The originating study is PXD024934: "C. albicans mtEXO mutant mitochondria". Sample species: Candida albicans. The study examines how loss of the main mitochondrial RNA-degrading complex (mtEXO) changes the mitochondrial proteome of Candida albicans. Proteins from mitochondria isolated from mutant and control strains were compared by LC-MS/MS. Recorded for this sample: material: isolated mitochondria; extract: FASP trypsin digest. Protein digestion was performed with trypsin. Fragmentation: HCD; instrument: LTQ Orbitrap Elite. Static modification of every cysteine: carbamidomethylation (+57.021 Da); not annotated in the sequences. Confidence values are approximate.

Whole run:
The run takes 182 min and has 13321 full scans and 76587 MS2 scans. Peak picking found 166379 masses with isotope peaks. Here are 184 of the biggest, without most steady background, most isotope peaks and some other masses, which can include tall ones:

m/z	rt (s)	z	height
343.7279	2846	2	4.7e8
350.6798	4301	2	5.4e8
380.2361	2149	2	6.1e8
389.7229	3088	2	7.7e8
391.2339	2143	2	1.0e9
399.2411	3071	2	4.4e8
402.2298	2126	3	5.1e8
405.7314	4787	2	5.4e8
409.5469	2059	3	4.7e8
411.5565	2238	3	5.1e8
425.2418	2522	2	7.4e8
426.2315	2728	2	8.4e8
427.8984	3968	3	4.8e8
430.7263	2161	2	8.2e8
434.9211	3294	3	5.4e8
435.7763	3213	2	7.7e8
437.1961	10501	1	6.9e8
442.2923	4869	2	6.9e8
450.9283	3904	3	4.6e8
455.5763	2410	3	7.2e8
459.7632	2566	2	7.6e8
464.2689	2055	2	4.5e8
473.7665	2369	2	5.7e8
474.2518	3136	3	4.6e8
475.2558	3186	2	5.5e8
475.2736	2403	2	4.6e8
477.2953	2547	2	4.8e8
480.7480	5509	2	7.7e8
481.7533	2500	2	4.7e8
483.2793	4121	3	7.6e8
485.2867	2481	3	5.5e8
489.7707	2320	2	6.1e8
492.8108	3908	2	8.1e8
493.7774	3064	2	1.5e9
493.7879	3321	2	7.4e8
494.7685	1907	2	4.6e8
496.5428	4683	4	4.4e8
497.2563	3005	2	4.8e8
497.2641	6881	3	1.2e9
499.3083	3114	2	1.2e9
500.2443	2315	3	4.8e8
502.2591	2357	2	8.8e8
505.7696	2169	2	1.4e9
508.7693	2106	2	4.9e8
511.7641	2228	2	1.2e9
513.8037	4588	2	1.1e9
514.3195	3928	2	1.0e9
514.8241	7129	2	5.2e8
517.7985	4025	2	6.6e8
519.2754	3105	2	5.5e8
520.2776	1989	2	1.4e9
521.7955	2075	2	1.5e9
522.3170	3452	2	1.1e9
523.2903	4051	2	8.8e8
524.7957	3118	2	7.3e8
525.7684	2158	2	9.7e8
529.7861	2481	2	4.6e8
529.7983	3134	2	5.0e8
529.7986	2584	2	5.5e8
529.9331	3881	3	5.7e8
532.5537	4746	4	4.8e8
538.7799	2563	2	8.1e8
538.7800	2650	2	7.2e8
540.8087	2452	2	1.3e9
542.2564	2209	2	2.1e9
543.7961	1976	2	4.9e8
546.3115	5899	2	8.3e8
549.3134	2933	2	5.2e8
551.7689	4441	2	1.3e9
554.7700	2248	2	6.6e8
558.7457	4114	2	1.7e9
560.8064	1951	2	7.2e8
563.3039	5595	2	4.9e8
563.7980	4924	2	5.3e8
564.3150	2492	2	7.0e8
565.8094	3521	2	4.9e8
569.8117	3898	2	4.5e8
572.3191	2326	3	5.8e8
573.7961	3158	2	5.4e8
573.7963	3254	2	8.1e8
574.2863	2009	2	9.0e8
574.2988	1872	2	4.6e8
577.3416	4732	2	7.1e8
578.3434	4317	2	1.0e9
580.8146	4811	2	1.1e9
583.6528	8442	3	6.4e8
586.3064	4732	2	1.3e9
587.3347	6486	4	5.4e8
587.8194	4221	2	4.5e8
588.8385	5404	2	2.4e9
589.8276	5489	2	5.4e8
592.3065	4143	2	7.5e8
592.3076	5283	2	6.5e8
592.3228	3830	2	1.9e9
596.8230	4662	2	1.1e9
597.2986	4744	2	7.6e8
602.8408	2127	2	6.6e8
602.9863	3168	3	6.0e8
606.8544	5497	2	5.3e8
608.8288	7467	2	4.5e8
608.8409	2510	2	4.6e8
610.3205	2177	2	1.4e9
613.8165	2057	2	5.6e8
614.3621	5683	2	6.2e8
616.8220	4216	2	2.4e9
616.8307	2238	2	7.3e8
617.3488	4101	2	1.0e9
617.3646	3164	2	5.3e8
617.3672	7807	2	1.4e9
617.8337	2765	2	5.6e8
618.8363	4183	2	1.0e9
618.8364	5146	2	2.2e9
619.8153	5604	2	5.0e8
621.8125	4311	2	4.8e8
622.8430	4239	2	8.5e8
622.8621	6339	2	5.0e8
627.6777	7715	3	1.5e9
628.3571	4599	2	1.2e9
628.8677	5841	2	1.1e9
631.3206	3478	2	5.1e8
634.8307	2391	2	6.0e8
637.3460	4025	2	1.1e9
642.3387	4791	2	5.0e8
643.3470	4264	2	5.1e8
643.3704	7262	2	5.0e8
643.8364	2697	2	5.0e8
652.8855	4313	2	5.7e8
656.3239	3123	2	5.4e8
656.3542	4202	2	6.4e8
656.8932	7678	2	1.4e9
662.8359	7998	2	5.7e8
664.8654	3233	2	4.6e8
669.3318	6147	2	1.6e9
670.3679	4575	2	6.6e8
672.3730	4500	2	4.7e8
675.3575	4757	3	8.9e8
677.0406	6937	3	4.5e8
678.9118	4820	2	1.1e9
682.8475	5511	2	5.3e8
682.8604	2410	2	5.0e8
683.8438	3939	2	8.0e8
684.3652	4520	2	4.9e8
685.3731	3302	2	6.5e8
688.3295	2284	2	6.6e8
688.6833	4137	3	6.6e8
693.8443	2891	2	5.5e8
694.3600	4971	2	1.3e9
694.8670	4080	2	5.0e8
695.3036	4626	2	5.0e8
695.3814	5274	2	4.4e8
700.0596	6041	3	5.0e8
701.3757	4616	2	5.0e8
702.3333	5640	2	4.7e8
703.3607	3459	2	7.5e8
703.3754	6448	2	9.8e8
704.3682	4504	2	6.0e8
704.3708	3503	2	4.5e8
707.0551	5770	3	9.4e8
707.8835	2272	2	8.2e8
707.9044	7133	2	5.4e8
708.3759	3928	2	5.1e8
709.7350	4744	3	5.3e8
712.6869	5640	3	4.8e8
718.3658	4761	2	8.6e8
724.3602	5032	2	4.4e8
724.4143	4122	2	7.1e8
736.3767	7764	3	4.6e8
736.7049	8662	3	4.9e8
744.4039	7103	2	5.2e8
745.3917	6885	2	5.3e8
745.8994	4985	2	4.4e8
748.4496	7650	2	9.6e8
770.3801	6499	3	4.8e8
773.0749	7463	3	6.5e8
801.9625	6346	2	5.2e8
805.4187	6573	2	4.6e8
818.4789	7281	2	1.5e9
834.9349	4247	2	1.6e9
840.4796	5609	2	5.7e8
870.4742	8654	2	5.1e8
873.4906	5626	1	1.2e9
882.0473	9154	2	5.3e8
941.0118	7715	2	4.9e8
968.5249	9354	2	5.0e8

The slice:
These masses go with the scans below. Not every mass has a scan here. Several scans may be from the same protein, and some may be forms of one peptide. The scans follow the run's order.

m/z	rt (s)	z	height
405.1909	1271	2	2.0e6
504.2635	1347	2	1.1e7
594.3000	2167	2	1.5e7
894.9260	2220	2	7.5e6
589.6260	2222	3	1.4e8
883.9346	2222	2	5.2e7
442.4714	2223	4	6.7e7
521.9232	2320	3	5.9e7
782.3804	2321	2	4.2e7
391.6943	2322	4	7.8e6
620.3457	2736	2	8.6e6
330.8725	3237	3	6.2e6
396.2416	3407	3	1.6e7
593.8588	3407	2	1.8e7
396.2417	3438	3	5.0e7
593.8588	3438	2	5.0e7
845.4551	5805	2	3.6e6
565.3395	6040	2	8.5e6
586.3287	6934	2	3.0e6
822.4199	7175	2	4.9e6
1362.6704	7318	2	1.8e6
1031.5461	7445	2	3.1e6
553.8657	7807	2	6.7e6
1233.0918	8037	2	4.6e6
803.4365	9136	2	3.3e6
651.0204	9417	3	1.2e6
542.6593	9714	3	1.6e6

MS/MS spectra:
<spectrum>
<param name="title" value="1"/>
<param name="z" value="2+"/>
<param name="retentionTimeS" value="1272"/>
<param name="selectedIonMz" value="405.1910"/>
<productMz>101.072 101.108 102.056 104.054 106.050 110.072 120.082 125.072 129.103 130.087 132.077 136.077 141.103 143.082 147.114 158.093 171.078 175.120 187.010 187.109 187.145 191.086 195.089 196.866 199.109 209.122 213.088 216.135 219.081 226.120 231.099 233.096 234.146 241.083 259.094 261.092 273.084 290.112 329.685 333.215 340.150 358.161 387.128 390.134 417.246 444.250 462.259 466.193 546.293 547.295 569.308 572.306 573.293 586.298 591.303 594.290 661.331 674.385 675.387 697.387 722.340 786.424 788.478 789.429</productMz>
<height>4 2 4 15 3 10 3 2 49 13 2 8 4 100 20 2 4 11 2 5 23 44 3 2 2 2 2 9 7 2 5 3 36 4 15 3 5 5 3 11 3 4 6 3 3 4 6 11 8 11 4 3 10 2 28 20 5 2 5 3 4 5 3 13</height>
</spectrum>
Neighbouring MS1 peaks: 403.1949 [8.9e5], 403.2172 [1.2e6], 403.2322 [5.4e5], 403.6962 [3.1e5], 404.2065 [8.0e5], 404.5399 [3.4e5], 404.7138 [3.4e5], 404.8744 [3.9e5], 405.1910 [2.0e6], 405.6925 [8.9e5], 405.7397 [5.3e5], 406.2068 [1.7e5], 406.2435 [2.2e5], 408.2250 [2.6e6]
Interpreted peaks: 147.11: y1; 234.15: y2; 333.22: y3; 462.26: y4; 591.30: y5; 722.34: y6; 219.08: b2; 129.10: y1-H2O; 130.09: y1-NH3; 216.14: y2-H2O; 444.25: y4-H2O; 573.29: y5-H2O; 191.09: a2; 340.15: internal-EEV-H2O; 358.16: internal-EEV; 390.13: internal-MEE; 101.11: immonium K; 102.06: immonium E; 104.05: immonium M
Peptide: SMEEVSK, secure

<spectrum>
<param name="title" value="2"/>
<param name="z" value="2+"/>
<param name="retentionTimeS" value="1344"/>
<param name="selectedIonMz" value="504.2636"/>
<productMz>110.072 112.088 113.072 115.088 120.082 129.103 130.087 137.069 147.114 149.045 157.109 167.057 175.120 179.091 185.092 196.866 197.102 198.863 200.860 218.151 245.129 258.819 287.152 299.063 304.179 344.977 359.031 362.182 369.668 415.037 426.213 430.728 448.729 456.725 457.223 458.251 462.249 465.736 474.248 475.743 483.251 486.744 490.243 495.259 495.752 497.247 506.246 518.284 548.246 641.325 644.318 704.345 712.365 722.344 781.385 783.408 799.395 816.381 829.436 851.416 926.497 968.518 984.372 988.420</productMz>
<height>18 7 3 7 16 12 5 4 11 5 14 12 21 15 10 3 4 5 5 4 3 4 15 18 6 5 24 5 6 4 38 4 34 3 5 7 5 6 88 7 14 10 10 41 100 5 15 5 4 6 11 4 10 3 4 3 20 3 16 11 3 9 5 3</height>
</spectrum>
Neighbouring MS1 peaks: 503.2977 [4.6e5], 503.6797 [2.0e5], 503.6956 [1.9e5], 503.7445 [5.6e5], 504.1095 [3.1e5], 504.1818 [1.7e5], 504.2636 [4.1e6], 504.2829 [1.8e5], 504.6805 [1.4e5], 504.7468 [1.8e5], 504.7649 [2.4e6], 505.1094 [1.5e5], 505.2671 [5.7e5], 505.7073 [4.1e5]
Interpreted peaks: nothing assigned
Peptide: no reliable match

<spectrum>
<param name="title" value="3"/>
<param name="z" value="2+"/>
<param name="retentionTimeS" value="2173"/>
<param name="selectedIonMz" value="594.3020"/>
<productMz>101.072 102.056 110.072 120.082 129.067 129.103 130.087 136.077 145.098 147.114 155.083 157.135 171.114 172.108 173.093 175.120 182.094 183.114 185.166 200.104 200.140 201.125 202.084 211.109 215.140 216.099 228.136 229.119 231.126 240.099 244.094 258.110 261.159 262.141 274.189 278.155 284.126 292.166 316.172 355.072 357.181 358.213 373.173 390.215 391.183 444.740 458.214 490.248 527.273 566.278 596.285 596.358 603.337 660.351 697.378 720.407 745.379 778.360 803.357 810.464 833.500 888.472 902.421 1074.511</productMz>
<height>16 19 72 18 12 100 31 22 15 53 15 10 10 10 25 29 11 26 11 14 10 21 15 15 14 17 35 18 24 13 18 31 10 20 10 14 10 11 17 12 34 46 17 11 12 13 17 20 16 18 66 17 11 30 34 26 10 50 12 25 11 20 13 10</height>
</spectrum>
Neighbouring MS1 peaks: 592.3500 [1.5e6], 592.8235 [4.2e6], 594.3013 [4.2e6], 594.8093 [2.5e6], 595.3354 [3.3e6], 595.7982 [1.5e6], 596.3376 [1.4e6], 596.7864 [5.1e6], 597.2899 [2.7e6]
Interpreted peaks: 147.11: y1; 262.14: y2; 391.18: y3; 490.25: y4; 603.34: y5; 1074.51: y9; 229.12: b2; 129.10: y1-H2O; 130.09: y1-NH3; 373.17: y3-H2O; 211.11: b2-H2O; 201.13: a2; 101.07: immonium Q; 102.06: immonium E
Peptide: LDNNQLVEDK, secure

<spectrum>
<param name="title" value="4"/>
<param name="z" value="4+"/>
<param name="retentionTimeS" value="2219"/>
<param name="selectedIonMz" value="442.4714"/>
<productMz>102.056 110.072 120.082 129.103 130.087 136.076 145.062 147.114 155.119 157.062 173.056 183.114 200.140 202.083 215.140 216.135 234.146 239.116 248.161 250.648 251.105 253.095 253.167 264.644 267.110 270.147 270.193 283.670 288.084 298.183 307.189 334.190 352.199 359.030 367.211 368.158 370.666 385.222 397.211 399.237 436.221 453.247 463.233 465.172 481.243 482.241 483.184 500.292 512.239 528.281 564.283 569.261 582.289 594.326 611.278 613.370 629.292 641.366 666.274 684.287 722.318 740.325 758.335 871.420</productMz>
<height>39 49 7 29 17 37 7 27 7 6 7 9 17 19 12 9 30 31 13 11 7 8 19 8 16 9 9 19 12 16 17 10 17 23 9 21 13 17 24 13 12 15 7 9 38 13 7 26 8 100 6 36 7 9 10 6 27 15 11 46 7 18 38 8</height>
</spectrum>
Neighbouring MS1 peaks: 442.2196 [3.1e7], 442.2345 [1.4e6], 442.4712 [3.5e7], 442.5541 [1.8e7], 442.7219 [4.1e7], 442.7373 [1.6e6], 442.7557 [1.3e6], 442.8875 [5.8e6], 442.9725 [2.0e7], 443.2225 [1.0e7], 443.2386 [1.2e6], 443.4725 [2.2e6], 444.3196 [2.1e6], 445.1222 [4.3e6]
Interpreted peaks: 147.11: y1; 248.16: y2; 385.22: y3; 629.29: y5; 758.34: y6; 871.42: y7; 215.14: b2; 352.20: b3; 481.24: b4; 594.33: b5; 129.10: y1-H2O; 130.09: y1-NH3; 367.21: y3-H2O; 482.24: y4-H2O; 611.28: y5-H2O; 740.33: y6-H2O; 370.67: y6-H2O 2+; 334.19: b3-H2O; 463.23: b4-H2O; 453.25: a4; 368.16: internal-THE; 483.18: internal-EDHT; 102.06: immonium E; 110.07: immonium H
Peptide: LTHEITSNIEEDHTK, secure

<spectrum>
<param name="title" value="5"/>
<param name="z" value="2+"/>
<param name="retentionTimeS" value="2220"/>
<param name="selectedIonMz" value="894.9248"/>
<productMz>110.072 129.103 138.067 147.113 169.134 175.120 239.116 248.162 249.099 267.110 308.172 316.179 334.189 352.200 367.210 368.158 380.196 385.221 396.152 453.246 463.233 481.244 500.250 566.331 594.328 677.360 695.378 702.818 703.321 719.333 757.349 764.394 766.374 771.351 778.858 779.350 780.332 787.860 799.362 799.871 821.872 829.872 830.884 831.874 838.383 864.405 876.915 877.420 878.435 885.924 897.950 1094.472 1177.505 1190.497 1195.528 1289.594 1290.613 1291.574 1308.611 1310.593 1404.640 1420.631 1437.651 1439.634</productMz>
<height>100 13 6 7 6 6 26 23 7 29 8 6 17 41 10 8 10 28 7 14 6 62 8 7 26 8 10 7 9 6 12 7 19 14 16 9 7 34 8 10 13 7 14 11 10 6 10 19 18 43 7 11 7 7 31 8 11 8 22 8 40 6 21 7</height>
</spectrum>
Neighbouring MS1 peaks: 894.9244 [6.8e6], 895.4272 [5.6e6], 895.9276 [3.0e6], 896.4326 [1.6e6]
Compared with scan 4, the neutral mass is about 21.98 Da heavier. Shared peaks include that scan's b3, b4, b5, y1, y2 and y3.
Interpreted peaks: 147.11: y1; 248.16: y2; 385.22: y3; 500.25: y4; 1094.47: y9; 1195.53: y10; 1308.61: y11; 1437.65: y12; 719.33: y12 2+; 787.86: y13 2+; 838.38: y14 2+; 352.20: b3; 481.24: b4; 594.33: b5; 695.38: b6; 1289.59: b11; 1404.64: b12; 702.82: b12 2+; 771.35: b13 2+; 821.87: b14 2+; 129.10: y1-H2O; 367.21: y3-H2O; 1177.51: y10-H2O; 1290.61: y11-H2O; 1291.57: y11-NH3; 1420.63: y12-NH3; 778.86: y13-H2O 2+; 779.35: y13-NH3 2+; 829.87: y14-NH3 2+; 334.19: b3-H2O; 463.23: b4-H2O; 677.36: b6-H2O; 764.39: b7-H2O; 878.44: b8-H2O; 453.25: a4; 566.33: a5; 885.92: parent-H2O 2+; 239.12: internal-TH; 249.10: internal-HE-H2O; 267.11: internal-HE; 368.16: internal-THE; 380.20: internal-HEI; 110.07: immonium H; 703.32: b12 2+ isotope
Peptide: LTHEITSNIEEDHTK plus a sodium ion in place of a proton (+21.982 Da), site not determined, probable

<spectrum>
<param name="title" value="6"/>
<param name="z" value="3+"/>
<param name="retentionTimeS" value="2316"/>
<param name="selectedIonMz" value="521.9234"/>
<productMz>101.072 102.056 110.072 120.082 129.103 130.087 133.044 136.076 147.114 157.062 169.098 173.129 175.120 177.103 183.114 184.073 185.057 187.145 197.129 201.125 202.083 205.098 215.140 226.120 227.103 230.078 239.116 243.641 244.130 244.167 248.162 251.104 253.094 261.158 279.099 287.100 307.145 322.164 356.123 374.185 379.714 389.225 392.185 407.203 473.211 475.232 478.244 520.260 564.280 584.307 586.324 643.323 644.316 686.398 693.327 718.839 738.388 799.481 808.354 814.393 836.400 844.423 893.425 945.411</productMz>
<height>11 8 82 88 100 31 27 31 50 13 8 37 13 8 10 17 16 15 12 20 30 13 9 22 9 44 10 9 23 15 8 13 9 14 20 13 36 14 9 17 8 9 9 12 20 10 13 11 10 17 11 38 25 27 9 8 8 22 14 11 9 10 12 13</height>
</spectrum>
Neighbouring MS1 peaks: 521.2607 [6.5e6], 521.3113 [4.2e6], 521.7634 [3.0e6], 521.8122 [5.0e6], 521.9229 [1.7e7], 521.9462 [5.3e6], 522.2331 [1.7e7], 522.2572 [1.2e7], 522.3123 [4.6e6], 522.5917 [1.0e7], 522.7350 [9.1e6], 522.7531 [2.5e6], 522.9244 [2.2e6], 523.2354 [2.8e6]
Interpreted peaks: 147.11: y1; 307.15: y2; 564.28: y5; 693.33: y6; 808.35: y7; 945.41: y8; 473.21: y8 2+; 244.13: b2; 129.10: y1-H2O; 130.09: y1-NH3; 226.12: b2-H2O; 227.10: b2-NH3; 392.19: internal-DYL; 102.06: immonium E; 110.07: immonium H; 133.04: immonium C(cam); 136.08: immonium Y
Peptide: KDYLVHDEGSICK, secure

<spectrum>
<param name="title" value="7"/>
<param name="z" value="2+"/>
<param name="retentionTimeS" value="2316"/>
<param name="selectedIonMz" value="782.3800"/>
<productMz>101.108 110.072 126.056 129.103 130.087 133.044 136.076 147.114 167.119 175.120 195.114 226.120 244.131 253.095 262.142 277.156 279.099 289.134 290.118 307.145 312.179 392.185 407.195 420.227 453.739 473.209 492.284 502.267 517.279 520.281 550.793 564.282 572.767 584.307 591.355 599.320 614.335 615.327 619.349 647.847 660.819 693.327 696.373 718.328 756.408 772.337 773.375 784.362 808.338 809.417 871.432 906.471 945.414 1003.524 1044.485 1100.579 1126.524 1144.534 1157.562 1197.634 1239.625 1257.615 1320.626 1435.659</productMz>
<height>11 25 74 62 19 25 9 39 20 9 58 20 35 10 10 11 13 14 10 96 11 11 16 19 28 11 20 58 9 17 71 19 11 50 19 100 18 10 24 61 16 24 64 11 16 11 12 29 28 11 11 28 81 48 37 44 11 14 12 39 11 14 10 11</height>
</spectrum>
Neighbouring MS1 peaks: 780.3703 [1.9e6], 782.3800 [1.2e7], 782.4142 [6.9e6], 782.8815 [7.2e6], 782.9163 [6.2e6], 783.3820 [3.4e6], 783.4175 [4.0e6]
Same neutral mass as scan 6, at another charge and at about the same time. The peaks in common include scan 6's b2, y1, y2, y5, y6, y8 and y8 2+.
Interpreted peaks: 147.11: y1; 307.15: y2; 420.23: y3; 564.28: y5; 693.33: y6; 945.41: y8; 473.21: y8 2+; 1044.49: y9; 1157.56: y10; 1320.63: y11; 660.82: y11 2+; 1435.66: y12; 718.33: y12 2+; 244.13: b2; 407.20: b3; 520.28: b4; 619.35: b5; 756.41: b6; 871.43: b7; 1144.53: b10; 572.77: b10 2+; 1257.62: b11; 129.10: y1-H2O; 130.09: y1-NH3; 289.13: y2-H2O; 290.12: y2-NH3; 226.12: b2-H2O; 502.27: b4-H2O; 1126.52: b10-H2O; 101.11: a1; 492.28: a4; 591.36: a5; 773.38: parent-H2O 2+; 253.10: internal-HD; 277.16: internal-YL; 279.10: internal-DY; 392.19: internal-DYL; 110.07: immonium H; 133.04: immonium C(cam); 136.08: immonium Y
Peptide: KDYLVHDEGSICK, secure
Probably mixed in: TAPPPPPPPQPPQDK, 2+, precursor 782.41. Ions: 262.14: y2; 584.31: y5; 809.42: y7; 906.47: y8; 1003.52: y9; 1100.58: y10; 1197.63: y11

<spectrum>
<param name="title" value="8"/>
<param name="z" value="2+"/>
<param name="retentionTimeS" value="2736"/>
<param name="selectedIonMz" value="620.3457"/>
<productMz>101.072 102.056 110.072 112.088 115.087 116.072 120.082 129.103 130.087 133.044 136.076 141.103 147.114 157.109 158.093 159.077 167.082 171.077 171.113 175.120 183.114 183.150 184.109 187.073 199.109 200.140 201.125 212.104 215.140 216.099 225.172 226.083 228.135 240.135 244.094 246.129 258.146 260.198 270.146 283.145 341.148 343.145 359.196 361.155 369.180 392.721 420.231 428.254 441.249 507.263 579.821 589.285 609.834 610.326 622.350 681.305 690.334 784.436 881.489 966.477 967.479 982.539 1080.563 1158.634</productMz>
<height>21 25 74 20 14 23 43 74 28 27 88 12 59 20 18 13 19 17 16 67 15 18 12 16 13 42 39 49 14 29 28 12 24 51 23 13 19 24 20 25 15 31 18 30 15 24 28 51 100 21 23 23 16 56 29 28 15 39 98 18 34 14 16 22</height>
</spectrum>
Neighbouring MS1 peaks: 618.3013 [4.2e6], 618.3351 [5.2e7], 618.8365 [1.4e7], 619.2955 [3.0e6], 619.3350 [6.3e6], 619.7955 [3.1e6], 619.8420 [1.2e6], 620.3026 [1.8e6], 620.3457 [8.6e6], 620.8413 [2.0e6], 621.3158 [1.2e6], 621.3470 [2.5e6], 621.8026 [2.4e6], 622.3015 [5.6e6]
Interpreted peaks: 175.12: y1; 784.44: y7; 392.72: y7 2+; 881.49: y8; 441.25: y8 2+; 982.54: y9; 159.08: b2; 258.15: b3; 359.20: b4; 157.11: y1-H2O; 158.09: y1-NH3; 240.14: b3-H2O; 610.33: internal-PNVTPT; 112.09: immonium R-NH3
Peptide: ASVTPPNVTPTR, probable

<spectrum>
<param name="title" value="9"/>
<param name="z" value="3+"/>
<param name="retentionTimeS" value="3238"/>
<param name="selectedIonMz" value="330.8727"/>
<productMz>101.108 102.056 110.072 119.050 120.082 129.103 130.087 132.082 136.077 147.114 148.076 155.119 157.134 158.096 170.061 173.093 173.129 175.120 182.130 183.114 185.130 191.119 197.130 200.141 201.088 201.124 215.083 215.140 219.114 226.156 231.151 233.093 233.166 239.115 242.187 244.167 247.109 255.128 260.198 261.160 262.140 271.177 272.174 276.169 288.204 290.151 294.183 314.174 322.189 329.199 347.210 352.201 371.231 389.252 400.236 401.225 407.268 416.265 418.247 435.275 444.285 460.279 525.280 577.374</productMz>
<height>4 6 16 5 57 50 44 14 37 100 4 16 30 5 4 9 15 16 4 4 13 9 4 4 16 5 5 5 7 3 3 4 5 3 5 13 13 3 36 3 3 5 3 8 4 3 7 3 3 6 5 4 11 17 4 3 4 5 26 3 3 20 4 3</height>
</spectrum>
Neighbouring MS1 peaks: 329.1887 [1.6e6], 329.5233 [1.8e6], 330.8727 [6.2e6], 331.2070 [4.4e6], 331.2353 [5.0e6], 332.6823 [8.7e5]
Interpreted peaks: 147.11: y1; 260.20: y2; 460.28: y4; 200.14: b2; 347.21: b3; 418.25: b4; 129.10: y1-H2O; 130.09: y1-NH3; 242.19: y2-H2O; 371.23: y3-H2O; 182.13: b2-H2O; 183.11: b2-NH3; 329.20: b3-H2O; 400.24: b4-H2O; 401.23: b4-NH3; 101.11: a1; 157.13: internal-AI-CO; 173.09: internal-AE-CO; 185.13: internal-AI; 191.12: internal-AF-CO; 201.09: internal-AE; 219.11: internal-AF; 290.15: internal-AFA; 314.17: internal-IAE; 102.06: immonium E; 120.08: immonium F
Peptide: KAFAIAEIK, secure

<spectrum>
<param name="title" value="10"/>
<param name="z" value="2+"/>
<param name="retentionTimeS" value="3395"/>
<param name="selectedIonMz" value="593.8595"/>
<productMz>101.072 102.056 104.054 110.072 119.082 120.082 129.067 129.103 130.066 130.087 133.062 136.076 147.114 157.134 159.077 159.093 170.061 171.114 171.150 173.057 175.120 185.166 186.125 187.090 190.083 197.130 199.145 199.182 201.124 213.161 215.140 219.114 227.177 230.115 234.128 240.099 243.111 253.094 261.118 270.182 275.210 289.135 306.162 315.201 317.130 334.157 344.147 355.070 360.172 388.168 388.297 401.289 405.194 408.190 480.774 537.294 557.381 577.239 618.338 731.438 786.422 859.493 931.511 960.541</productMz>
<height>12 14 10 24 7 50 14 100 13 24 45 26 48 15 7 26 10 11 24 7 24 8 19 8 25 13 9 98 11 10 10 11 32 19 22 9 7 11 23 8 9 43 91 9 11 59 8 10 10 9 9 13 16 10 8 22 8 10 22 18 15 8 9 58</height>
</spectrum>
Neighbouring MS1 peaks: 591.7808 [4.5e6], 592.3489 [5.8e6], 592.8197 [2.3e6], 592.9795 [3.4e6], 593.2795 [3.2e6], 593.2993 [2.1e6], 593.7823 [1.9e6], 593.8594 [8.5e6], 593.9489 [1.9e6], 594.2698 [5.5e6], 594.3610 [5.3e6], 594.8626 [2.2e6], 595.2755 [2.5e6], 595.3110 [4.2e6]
Interpreted peaks: 147.11: y1; 275.21: y2; 388.30: y3; 731.44: y6; 859.49: y7; 960.54: y8; 480.77: y8 2+; 227.18: b2; 129.10: y1-H2O; 130.09: y1-NH3; 199.18: a2; 344.15: internal-LDD; 101.07: immonium Q
Peptide: IITQLDDLKK, secure

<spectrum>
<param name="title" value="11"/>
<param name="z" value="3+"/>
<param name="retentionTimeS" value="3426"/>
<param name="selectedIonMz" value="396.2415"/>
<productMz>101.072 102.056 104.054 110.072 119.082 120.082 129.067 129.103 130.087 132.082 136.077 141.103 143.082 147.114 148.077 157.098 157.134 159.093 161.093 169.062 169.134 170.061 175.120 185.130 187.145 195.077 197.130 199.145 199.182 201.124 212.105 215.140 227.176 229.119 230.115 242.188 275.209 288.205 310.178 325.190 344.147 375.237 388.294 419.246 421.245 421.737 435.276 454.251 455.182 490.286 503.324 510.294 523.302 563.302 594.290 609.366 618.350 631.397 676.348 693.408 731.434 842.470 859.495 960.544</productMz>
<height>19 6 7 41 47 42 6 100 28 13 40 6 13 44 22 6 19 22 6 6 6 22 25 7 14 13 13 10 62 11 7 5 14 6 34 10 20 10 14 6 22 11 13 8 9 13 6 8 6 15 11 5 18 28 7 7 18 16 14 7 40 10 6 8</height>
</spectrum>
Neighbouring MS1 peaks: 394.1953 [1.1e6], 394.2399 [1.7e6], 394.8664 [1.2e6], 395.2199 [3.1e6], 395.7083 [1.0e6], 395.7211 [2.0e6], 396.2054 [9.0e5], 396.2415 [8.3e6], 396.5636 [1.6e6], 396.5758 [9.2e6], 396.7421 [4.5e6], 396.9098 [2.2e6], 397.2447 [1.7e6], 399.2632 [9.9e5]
The same neutral mass as scan 10, at another charge. The peaks in common include that scan's b2, y1, y2, y3, y6, y7 and y8.
Interpreted peaks: 147.11: y1; 275.21: y2; 388.29: y3; 503.32: y4; 618.35: y5; 731.43: y6; 859.50: y7; 960.54: y8; 227.18: b2; 129.10: y1-H2O; 130.09: y1-NH3; 842.47: y7-NH3; 421.25: y7-H2O 2+; 421.74: y7-NH3 2+; 199.18: a2; 344.15: internal-LDD; 101.07: immonium Q
Peptide: IITQLDDLKK, secure

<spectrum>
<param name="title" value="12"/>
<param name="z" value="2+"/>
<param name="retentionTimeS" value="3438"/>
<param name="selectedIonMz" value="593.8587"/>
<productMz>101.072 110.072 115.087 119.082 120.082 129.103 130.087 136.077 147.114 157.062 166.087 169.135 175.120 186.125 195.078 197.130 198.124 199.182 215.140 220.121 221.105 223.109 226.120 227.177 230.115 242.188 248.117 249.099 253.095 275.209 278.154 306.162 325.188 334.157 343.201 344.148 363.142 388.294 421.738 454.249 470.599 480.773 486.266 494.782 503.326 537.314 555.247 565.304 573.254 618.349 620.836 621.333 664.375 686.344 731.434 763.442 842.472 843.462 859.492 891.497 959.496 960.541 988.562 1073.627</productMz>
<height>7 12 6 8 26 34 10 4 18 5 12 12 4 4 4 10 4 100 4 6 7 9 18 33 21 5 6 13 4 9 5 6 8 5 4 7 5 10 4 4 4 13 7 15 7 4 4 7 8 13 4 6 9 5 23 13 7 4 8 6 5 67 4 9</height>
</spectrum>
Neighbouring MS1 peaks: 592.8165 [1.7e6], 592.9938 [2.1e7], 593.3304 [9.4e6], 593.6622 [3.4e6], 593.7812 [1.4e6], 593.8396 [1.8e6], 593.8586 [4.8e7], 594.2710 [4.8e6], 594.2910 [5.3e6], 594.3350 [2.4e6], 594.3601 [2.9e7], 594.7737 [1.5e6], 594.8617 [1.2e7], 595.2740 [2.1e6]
Same neutral mass as scan 11, in a different charge state and at about the same time. Shared peaks include scan 11's y1, y2, y3, y4, y5, y6, y7 and y8.
Interpreted peaks: 147.11: y1; 275.21: y2; 388.29: y3; 503.33: y4; 618.35: y5; 731.43: y6; 859.49: y7; 960.54: y8; 480.77: y8 2+; 1073.63: y9; 537.31: y9 2+; 227.18: b2; 129.10: y1-H2O; 130.09: y1-NH3; 842.47: y7-NH3; 421.74: y7-NH3 2+; 199.18: a2; 197.13: internal-IT-H2O; 215.14: internal-IT; 230.12: internal-TQ; 242.19: internal-LK; 325.19: internal-ITQ-H2O; 343.20: internal-ITQ; 344.15: internal-LDD; 101.07: immonium Q
Peptide: IITQLDDLKK, secure

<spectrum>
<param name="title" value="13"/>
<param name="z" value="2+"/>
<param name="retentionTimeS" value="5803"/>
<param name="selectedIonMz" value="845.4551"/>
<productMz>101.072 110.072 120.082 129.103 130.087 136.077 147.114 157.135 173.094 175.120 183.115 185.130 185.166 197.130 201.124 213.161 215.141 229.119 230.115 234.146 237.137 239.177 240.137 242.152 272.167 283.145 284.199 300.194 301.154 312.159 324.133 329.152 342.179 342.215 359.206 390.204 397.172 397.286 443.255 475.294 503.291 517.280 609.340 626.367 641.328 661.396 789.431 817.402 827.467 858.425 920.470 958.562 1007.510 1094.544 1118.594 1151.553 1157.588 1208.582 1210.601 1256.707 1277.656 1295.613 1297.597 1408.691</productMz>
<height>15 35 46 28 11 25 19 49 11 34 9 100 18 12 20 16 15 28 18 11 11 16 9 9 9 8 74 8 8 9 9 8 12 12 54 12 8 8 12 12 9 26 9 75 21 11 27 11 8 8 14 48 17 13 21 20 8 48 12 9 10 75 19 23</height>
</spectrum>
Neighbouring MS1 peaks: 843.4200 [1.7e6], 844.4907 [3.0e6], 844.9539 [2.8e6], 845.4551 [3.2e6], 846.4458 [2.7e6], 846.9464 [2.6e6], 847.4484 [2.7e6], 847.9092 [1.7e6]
Interpreted peaks: 147.11: y1; 475.29: y4; 661.40: y6; 958.56: y9; 1118.59: y10; 229.12: b2; 443.26: b4; 129.10: y1-H2O; 130.09: y1-NH3; 201.12: a2; 101.07: immonium Q
Peptide: LDITQCPSLSVNTLK at M+1, probable

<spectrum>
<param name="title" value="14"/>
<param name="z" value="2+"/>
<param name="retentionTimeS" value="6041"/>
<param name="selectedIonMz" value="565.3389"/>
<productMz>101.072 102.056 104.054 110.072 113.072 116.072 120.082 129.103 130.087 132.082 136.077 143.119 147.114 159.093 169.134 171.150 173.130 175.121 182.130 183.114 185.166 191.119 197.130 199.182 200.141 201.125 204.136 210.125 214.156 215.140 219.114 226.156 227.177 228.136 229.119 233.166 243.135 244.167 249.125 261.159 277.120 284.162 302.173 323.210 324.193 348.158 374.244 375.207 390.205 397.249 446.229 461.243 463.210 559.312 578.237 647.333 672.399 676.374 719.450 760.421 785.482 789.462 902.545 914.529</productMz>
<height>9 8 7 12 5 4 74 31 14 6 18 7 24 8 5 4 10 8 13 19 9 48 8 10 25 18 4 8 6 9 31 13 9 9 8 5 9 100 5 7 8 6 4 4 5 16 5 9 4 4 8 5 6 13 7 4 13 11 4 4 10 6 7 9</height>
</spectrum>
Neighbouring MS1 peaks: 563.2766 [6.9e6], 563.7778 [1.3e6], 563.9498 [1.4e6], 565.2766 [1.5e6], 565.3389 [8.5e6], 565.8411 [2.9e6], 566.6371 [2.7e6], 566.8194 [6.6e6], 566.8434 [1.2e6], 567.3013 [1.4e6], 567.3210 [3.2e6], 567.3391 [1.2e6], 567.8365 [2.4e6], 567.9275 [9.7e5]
Interpreted peaks: 147.11: y1; 244.17: y2; 375.21: y3; 676.37: y6; 789.46: y7; 902.55: y8; 228.14: b2; 129.10: y1-H2O; 130.09: y1-NH3; 226.16: y2-H2O; 210.13: b2-H2O; 323.21: b3-H2O; 324.19: b3-NH3; 101.07: a1; 200.14: a2; 284.16: internal-LTS-H2O; 302.17: internal-LTS; 104.05: immonium M
Peptide: QVLLTSIMPK, secure

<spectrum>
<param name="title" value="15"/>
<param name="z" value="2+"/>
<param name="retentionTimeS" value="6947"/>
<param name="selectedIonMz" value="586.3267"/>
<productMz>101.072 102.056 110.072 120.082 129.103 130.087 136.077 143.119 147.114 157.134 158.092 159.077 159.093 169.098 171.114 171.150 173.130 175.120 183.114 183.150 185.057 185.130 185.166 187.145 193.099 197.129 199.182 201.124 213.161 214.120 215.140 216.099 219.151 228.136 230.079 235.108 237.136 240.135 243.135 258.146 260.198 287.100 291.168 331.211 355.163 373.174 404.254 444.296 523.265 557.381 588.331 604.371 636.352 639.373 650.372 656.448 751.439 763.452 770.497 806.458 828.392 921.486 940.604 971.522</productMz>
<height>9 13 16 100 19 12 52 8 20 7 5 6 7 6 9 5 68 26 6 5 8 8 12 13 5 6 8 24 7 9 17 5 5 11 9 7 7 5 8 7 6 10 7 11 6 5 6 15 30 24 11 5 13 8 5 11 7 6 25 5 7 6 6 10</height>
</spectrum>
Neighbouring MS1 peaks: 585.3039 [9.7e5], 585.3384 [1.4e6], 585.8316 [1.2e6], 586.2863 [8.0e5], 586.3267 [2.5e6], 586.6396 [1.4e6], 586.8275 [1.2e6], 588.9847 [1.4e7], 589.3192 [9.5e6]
Interpreted peaks: 147.11: y1; 291.17: y3; 404.25: y4; 604.37: y6; 751.44: y7; 971.52: y9; 201.12: b2; 258.15: b3; 129.10: y1-H2O; 130.09: y1-NH3; 183.11: b2-H2O; 240.14: b3-H2O; 173.13: a2; 143.12: internal-LG-CO; 171.11: internal-LG; 235.11: internal-FS; 120.08: immonium F; 136.08: immonium Y
Peptide: SLGYFSILGSK, secure

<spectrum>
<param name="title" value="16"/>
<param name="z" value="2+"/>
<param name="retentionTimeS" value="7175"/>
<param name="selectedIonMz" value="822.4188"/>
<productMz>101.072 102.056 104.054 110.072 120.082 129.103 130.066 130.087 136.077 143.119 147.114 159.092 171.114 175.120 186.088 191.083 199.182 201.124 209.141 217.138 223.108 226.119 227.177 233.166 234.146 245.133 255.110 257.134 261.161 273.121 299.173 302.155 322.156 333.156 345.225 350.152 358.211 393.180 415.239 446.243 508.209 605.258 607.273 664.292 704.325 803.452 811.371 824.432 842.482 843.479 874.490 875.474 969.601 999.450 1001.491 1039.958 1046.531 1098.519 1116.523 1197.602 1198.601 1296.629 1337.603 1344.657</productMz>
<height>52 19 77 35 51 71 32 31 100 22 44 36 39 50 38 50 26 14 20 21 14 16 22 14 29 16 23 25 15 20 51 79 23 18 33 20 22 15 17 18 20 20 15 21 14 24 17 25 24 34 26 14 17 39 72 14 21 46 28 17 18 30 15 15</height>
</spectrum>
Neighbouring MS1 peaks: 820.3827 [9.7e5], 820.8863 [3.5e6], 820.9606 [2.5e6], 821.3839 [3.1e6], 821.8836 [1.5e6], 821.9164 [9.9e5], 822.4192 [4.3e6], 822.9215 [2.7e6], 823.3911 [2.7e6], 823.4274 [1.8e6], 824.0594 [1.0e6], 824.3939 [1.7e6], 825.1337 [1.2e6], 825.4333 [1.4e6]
Interpreted peaks: 147.11: y1; 605.26: y5; 704.33: y6; 1001.49: y9; 1116.52: y10; 171.11: b2; 302.16: b3; 415.24: b4; 129.10: y1-H2O; 130.09: y1-NH3; 1098.52: y10-H2O; 143.12: a2; 104.05: immonium M
Peptide: GLMLIDPSLVDDNNK, probable
Probably mixed in: IGQFVVSTFGVDMDK, 2+, precursor 821.91. Ions: 299.17: b3; 393.18: y3; 446.24: b4; 508.21: y4; 811.37: y7; 999.45: y9; 1344.66: y12

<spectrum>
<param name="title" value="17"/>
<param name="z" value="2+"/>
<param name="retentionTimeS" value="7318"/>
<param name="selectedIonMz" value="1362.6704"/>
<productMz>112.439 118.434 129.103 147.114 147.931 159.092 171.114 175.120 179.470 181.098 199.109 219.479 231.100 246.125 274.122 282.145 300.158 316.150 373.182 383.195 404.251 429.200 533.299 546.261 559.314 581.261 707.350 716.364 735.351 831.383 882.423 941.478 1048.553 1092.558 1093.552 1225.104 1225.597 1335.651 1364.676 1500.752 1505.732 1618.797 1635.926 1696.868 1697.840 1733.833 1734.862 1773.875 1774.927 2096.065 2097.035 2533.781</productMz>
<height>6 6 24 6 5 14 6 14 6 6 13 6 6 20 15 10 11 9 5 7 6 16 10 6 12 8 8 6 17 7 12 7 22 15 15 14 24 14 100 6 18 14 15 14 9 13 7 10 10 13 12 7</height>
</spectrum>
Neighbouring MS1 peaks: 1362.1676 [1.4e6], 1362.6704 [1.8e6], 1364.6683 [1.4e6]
Interpreted peaks: 147.11: y1; 404.25: y3; 533.30: y4; 735.35: y6; 882.42: y7; 1092.56: y9; 1335.65: y11; 1505.73: y13; 1733.83: y15; 1225.10: y22 2+; 274.12: b2; 129.10: y1-H2O; 716.36: y12-NH3 2+; 246.13: a2; 282.15: internal-PTT-H2O; 300.16: internal-PTT; 316.15: internal-TVD; 429.20: internal-PTTE; 159.09: immonium W; 1093.55: y9 isotope; 1225.60: y22 2+ isotope
Peptide: SWPTTESTVDLGLNEPIFSDEKEK at M+2, probable

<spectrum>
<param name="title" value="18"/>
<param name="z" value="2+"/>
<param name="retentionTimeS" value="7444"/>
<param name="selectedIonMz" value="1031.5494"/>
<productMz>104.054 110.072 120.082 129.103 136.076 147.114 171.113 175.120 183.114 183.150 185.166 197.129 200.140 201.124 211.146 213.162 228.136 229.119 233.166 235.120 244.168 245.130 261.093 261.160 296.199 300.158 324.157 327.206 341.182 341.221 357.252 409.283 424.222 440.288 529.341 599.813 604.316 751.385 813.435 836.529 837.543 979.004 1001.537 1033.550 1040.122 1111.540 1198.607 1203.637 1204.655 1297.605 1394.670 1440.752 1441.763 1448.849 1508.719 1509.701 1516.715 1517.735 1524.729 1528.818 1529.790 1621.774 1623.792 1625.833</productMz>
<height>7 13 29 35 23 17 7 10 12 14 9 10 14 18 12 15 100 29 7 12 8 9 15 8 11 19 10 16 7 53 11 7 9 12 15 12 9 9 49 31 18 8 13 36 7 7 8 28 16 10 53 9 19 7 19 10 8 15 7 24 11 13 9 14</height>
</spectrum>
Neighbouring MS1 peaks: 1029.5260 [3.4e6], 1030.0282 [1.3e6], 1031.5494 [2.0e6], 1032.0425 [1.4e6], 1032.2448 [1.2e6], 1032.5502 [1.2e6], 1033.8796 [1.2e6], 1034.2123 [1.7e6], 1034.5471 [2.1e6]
Interpreted peaks: 147.11: y1; 357.25: y3; 604.32: y5; 751.39: y6; 1111.54: y10; 1297.61: y12; 1394.67: y13; 1508.72: y14; 228.14: b2; 341.22: b3; 440.29: b4; 129.10: y1-H2O; 1440.75: b14-NH3; 200.14: a2; 327.21: internal-NIV; 120.08: immonium F; 1441.76: b14-NH3 isotope
Peptide: LNIVLNPGESSSVFSCPLK at M+1, secure

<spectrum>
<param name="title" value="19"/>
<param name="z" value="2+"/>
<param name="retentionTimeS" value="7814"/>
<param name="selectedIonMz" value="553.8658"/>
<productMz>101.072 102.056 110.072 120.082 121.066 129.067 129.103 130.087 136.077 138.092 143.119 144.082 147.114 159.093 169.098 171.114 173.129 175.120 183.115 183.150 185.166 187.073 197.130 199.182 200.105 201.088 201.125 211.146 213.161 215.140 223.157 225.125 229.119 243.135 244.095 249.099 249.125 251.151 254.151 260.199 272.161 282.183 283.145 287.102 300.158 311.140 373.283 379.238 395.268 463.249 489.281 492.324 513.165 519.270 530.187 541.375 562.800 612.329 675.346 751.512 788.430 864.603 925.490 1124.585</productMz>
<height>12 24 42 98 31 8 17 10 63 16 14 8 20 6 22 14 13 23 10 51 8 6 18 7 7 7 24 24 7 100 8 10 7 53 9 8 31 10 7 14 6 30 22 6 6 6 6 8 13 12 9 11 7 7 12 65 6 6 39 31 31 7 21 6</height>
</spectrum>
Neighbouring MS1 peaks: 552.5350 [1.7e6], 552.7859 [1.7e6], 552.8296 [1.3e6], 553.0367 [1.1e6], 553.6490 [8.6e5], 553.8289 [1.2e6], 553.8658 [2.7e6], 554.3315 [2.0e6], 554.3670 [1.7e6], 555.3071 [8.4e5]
Interpreted peaks: 147.11: y1; 260.20: y2; 373.28: y3; 541.38: y5; 751.51: y7; 864.60: y8; 243.14: b2; 129.10: y1-H2O; 130.09: y1-NH3; 225.13: b2-H2O; 102.06: a1; 215.14: a2; 282.18: internal-IPA; 379.24: internal-PIPA; 395.27: internal-IPAI; 492.32: internal-PIPAI
Peptide: EILPIPAILK, secure

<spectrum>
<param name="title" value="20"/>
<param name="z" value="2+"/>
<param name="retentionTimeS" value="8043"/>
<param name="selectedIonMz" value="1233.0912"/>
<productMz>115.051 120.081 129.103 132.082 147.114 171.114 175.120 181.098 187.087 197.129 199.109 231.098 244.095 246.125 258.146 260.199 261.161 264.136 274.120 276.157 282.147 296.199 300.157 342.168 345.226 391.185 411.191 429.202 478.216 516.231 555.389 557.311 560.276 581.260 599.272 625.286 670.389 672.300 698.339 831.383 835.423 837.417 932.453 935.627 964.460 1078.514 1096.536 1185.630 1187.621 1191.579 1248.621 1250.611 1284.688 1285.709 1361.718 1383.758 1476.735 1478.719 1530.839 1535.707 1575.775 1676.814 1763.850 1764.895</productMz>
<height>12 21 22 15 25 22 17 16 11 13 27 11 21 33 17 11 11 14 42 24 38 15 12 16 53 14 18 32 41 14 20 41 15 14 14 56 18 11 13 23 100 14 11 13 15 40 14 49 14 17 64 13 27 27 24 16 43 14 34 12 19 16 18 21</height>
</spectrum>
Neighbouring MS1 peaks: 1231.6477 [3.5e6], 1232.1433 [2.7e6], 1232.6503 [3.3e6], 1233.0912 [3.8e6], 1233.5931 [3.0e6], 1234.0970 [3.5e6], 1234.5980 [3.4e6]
Interpreted peaks: 147.11: y1; 276.16: y2; 391.19: y3; 478.22: y4; 625.29: y5; 835.42: y7; 964.46: y8; 1078.51: y9; 1191.58: y10; 1248.62: y11; 1361.72: y12; 1476.74: y13; 1575.78: y14; 1676.81: y15; 1763.85: y16; 1096.54: y20 2+; 274.12: b2; 129.10: y1-H2O; 258.15: y2-H2O; 246.13: a2; 171.11: internal-LG; 181.10: internal-PT-H2O; 199.11: internal-PT; 231.10: internal-TE; 244.10: internal-NE; 282.15: internal-PTT-H2O; 300.16: internal-PTT; 429.20: internal-PTTE; 516.23: internal-PTTES; 560.28: internal-PIFSD; 120.08: immonium F
Peptide: SWPTTESTVDLGLNEPIFSDEK, secure
Probably mixed in: FINENSNIFVVGGSQSVLPDGLR, 2+, precursor 1231.64. Ions: 175.12: y1; 261.16: b2; 345.23: y3; 557.31: y5; 670.39: y6; 932.45: b8; 1185.63: y12; 1284.69: y13; 1383.76: y14; 1530.84: y15

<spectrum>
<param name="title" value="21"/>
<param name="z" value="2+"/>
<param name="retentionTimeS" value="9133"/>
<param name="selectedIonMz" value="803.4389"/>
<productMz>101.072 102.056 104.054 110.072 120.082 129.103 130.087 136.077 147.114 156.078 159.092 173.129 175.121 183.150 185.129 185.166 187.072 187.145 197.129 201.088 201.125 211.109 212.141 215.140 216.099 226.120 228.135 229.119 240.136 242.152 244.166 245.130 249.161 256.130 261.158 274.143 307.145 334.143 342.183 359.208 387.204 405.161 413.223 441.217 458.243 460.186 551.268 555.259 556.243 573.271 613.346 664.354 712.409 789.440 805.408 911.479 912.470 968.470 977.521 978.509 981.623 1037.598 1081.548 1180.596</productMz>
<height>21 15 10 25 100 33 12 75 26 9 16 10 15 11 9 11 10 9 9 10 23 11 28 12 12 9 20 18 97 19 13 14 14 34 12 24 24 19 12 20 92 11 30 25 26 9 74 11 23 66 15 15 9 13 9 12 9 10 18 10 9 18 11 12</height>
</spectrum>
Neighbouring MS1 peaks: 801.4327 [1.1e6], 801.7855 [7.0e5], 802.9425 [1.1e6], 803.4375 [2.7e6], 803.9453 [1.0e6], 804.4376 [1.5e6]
Interpreted peaks: 147.11: y1; 307.15: y2; 551.27: y4; 664.35: y5; 977.52: y8; 274.14: b3; 129.10: y1-H2O; 130.09: y1-NH3; 256.13: b3-H2O; 1037.60: b10-H2O; 405.16: internal-PFC; 102.06: immonium E; 120.08: immonium F
Peptide: SSVLQ[Deamidated]IAEILPFCK, uncertain; else SSVLQIAEILPFCK at M+1, outside chance
Deamidation and a 13C precursor both add about 1 Da.

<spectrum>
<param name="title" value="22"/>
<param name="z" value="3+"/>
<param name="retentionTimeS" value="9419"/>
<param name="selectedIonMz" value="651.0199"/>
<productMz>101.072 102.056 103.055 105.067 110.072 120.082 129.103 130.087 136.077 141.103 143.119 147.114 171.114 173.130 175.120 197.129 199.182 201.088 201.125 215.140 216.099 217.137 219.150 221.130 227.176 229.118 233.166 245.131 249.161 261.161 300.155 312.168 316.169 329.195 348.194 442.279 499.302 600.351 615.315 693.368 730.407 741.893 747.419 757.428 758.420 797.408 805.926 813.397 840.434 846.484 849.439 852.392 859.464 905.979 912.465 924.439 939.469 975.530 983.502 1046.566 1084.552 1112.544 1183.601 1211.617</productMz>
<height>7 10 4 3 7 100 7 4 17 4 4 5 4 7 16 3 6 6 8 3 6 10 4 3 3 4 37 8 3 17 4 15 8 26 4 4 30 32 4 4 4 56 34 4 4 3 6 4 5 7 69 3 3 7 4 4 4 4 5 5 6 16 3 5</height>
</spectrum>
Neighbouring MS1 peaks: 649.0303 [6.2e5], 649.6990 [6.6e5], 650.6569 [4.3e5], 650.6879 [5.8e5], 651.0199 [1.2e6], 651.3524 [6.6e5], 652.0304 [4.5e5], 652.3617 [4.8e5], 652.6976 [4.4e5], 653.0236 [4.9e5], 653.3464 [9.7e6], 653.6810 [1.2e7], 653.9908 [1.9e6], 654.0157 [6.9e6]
Interpreted peaks: nothing assigned
Peptide: unassigned

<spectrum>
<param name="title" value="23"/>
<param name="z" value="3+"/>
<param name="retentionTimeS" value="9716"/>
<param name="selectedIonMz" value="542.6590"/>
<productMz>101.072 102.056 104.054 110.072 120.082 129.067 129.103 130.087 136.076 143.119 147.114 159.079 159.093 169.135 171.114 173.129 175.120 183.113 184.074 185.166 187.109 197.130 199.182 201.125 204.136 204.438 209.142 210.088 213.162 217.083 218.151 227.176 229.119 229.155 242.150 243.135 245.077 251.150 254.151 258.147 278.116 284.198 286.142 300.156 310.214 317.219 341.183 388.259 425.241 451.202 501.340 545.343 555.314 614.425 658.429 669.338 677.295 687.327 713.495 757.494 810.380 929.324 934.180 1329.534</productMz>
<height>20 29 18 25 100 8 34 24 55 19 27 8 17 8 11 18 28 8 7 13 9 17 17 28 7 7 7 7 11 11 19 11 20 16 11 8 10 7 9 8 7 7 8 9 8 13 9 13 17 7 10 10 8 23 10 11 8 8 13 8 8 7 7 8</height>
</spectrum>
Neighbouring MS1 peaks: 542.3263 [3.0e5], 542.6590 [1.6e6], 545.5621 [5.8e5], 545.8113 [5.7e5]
Interpreted peaks: nothing assigned
Peptide: not identified

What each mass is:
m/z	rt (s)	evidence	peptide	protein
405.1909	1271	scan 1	SMEEVSK	Mitochondrial 37S ribosomal protein MRPS17 (Q59SJ6)
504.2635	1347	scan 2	unknown	-
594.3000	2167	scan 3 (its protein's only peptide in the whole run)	LDNNQLVEDK	RPL7 (rests on one peptide)
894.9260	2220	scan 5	LTHEITSNIEEDHTK + a sodium ion in place of a proton (+21.982 Da) (site open)	Mitochondrial 37S ribosomal protein MRPS17 (Q59SJ6)
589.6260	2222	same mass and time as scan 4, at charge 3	LTHEITSNIEEDHTK	Mitochondrial 37S ribosomal protein MRPS17 (Q59SJ6)
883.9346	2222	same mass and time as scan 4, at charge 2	LTHEITSNIEEDHTK	Mitochondrial 37S ribosomal protein MRPS17 (Q59SJ6)
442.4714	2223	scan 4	LTHEITSNIEEDHTK	Mitochondrial 37S ribosomal protein MRPS17 (Q59SJ6)
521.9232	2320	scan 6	KDYLVHDEGSICK	Mitochondrial 37S ribosomal protein MRPS17 (Q59SJ6)
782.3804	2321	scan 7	KDYLVHDEGSICK	Mitochondrial 37S ribosomal protein MRPS17 (Q59SJ6)
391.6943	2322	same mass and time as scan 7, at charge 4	KDYLVHDEGSICK	Mitochondrial 37S ribosomal protein MRPS17 (Q59SJ6)
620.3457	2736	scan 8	ASVTPPNVTPTR	PCD1
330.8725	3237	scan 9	KAFAIAEIK	Mitochondrial 37S ribosomal protein MRPS17 (Q59SJ6)
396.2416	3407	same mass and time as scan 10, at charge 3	IITQLDDLKK	Mitochondrial 37S ribosomal protein MRPS17 (Q59SJ6)
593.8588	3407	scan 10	IITQLDDLKK	Mitochondrial 37S ribosomal protein MRPS17 (Q59SJ6)
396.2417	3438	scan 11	IITQLDDLKK	Mitochondrial 37S ribosomal protein MRPS17 (Q59SJ6)
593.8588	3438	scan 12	IITQLDDLKK	Mitochondrial 37S ribosomal protein MRPS17 (Q59SJ6)
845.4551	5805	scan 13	LDITQCPSLSVNTLK at M+1	MHP1
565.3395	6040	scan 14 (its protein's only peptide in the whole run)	QVLLTSIMPK	Major facilitator superfamily (MFS) profile domain-containing protein (A0A1D8PNU2) (rests on one peptide)
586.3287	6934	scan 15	SLGYFSILGSK	MHP1
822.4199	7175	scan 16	GLMLIDPSLVDDNNK	MHP1
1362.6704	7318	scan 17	SWPTTESTVDLGLNEPIFSDEKEK at M+2	Mitochondrial 37S ribosomal protein MRPS17 (Q59SJ6)
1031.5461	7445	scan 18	LNIVLNPGESSSVFSCPLK at M+1	PCD1
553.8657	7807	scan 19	EILPIPAILK	MHP1
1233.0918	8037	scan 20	SWPTTESTVDLGLNEPIFSDEK	Mitochondrial 37S ribosomal protein MRPS17 (Q59SJ6)
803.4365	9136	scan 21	SSVLQ[Deamidated]IAEILPFCK (only a guess)	MHP1, if the peptide is right
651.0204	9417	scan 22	unknown	-
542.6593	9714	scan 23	unknown	-

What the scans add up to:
- Scans 1, 4, 5, 6, 7, 9, 10, 11, 12, 17 and 20: 7 peptides of Mitochondrial 37S ribosomal protein MRPS17 (CAALFM_C400660WA, Q59SJ6). These scans cover residues 41-53, 70-78, 117-126, 130-144, 160-183 and 216-222 of its 246 residues.
- Scans 8 and 18: 2 peptides of 8-oxo-dGTP diphosphatase (PCD1, A0A1D8PU14). These scans cover residues 150-168 and 244-255 of its 392 residues.
- Scans 13, 15, 16 and 19: 4 peptides of Mhp1p (MHP1, A0A1D8PT36). These scans cover residues 494-503, 599-613, 849-859 and 1005-1019 of its 1209 residues. Scan 21 may belong here too.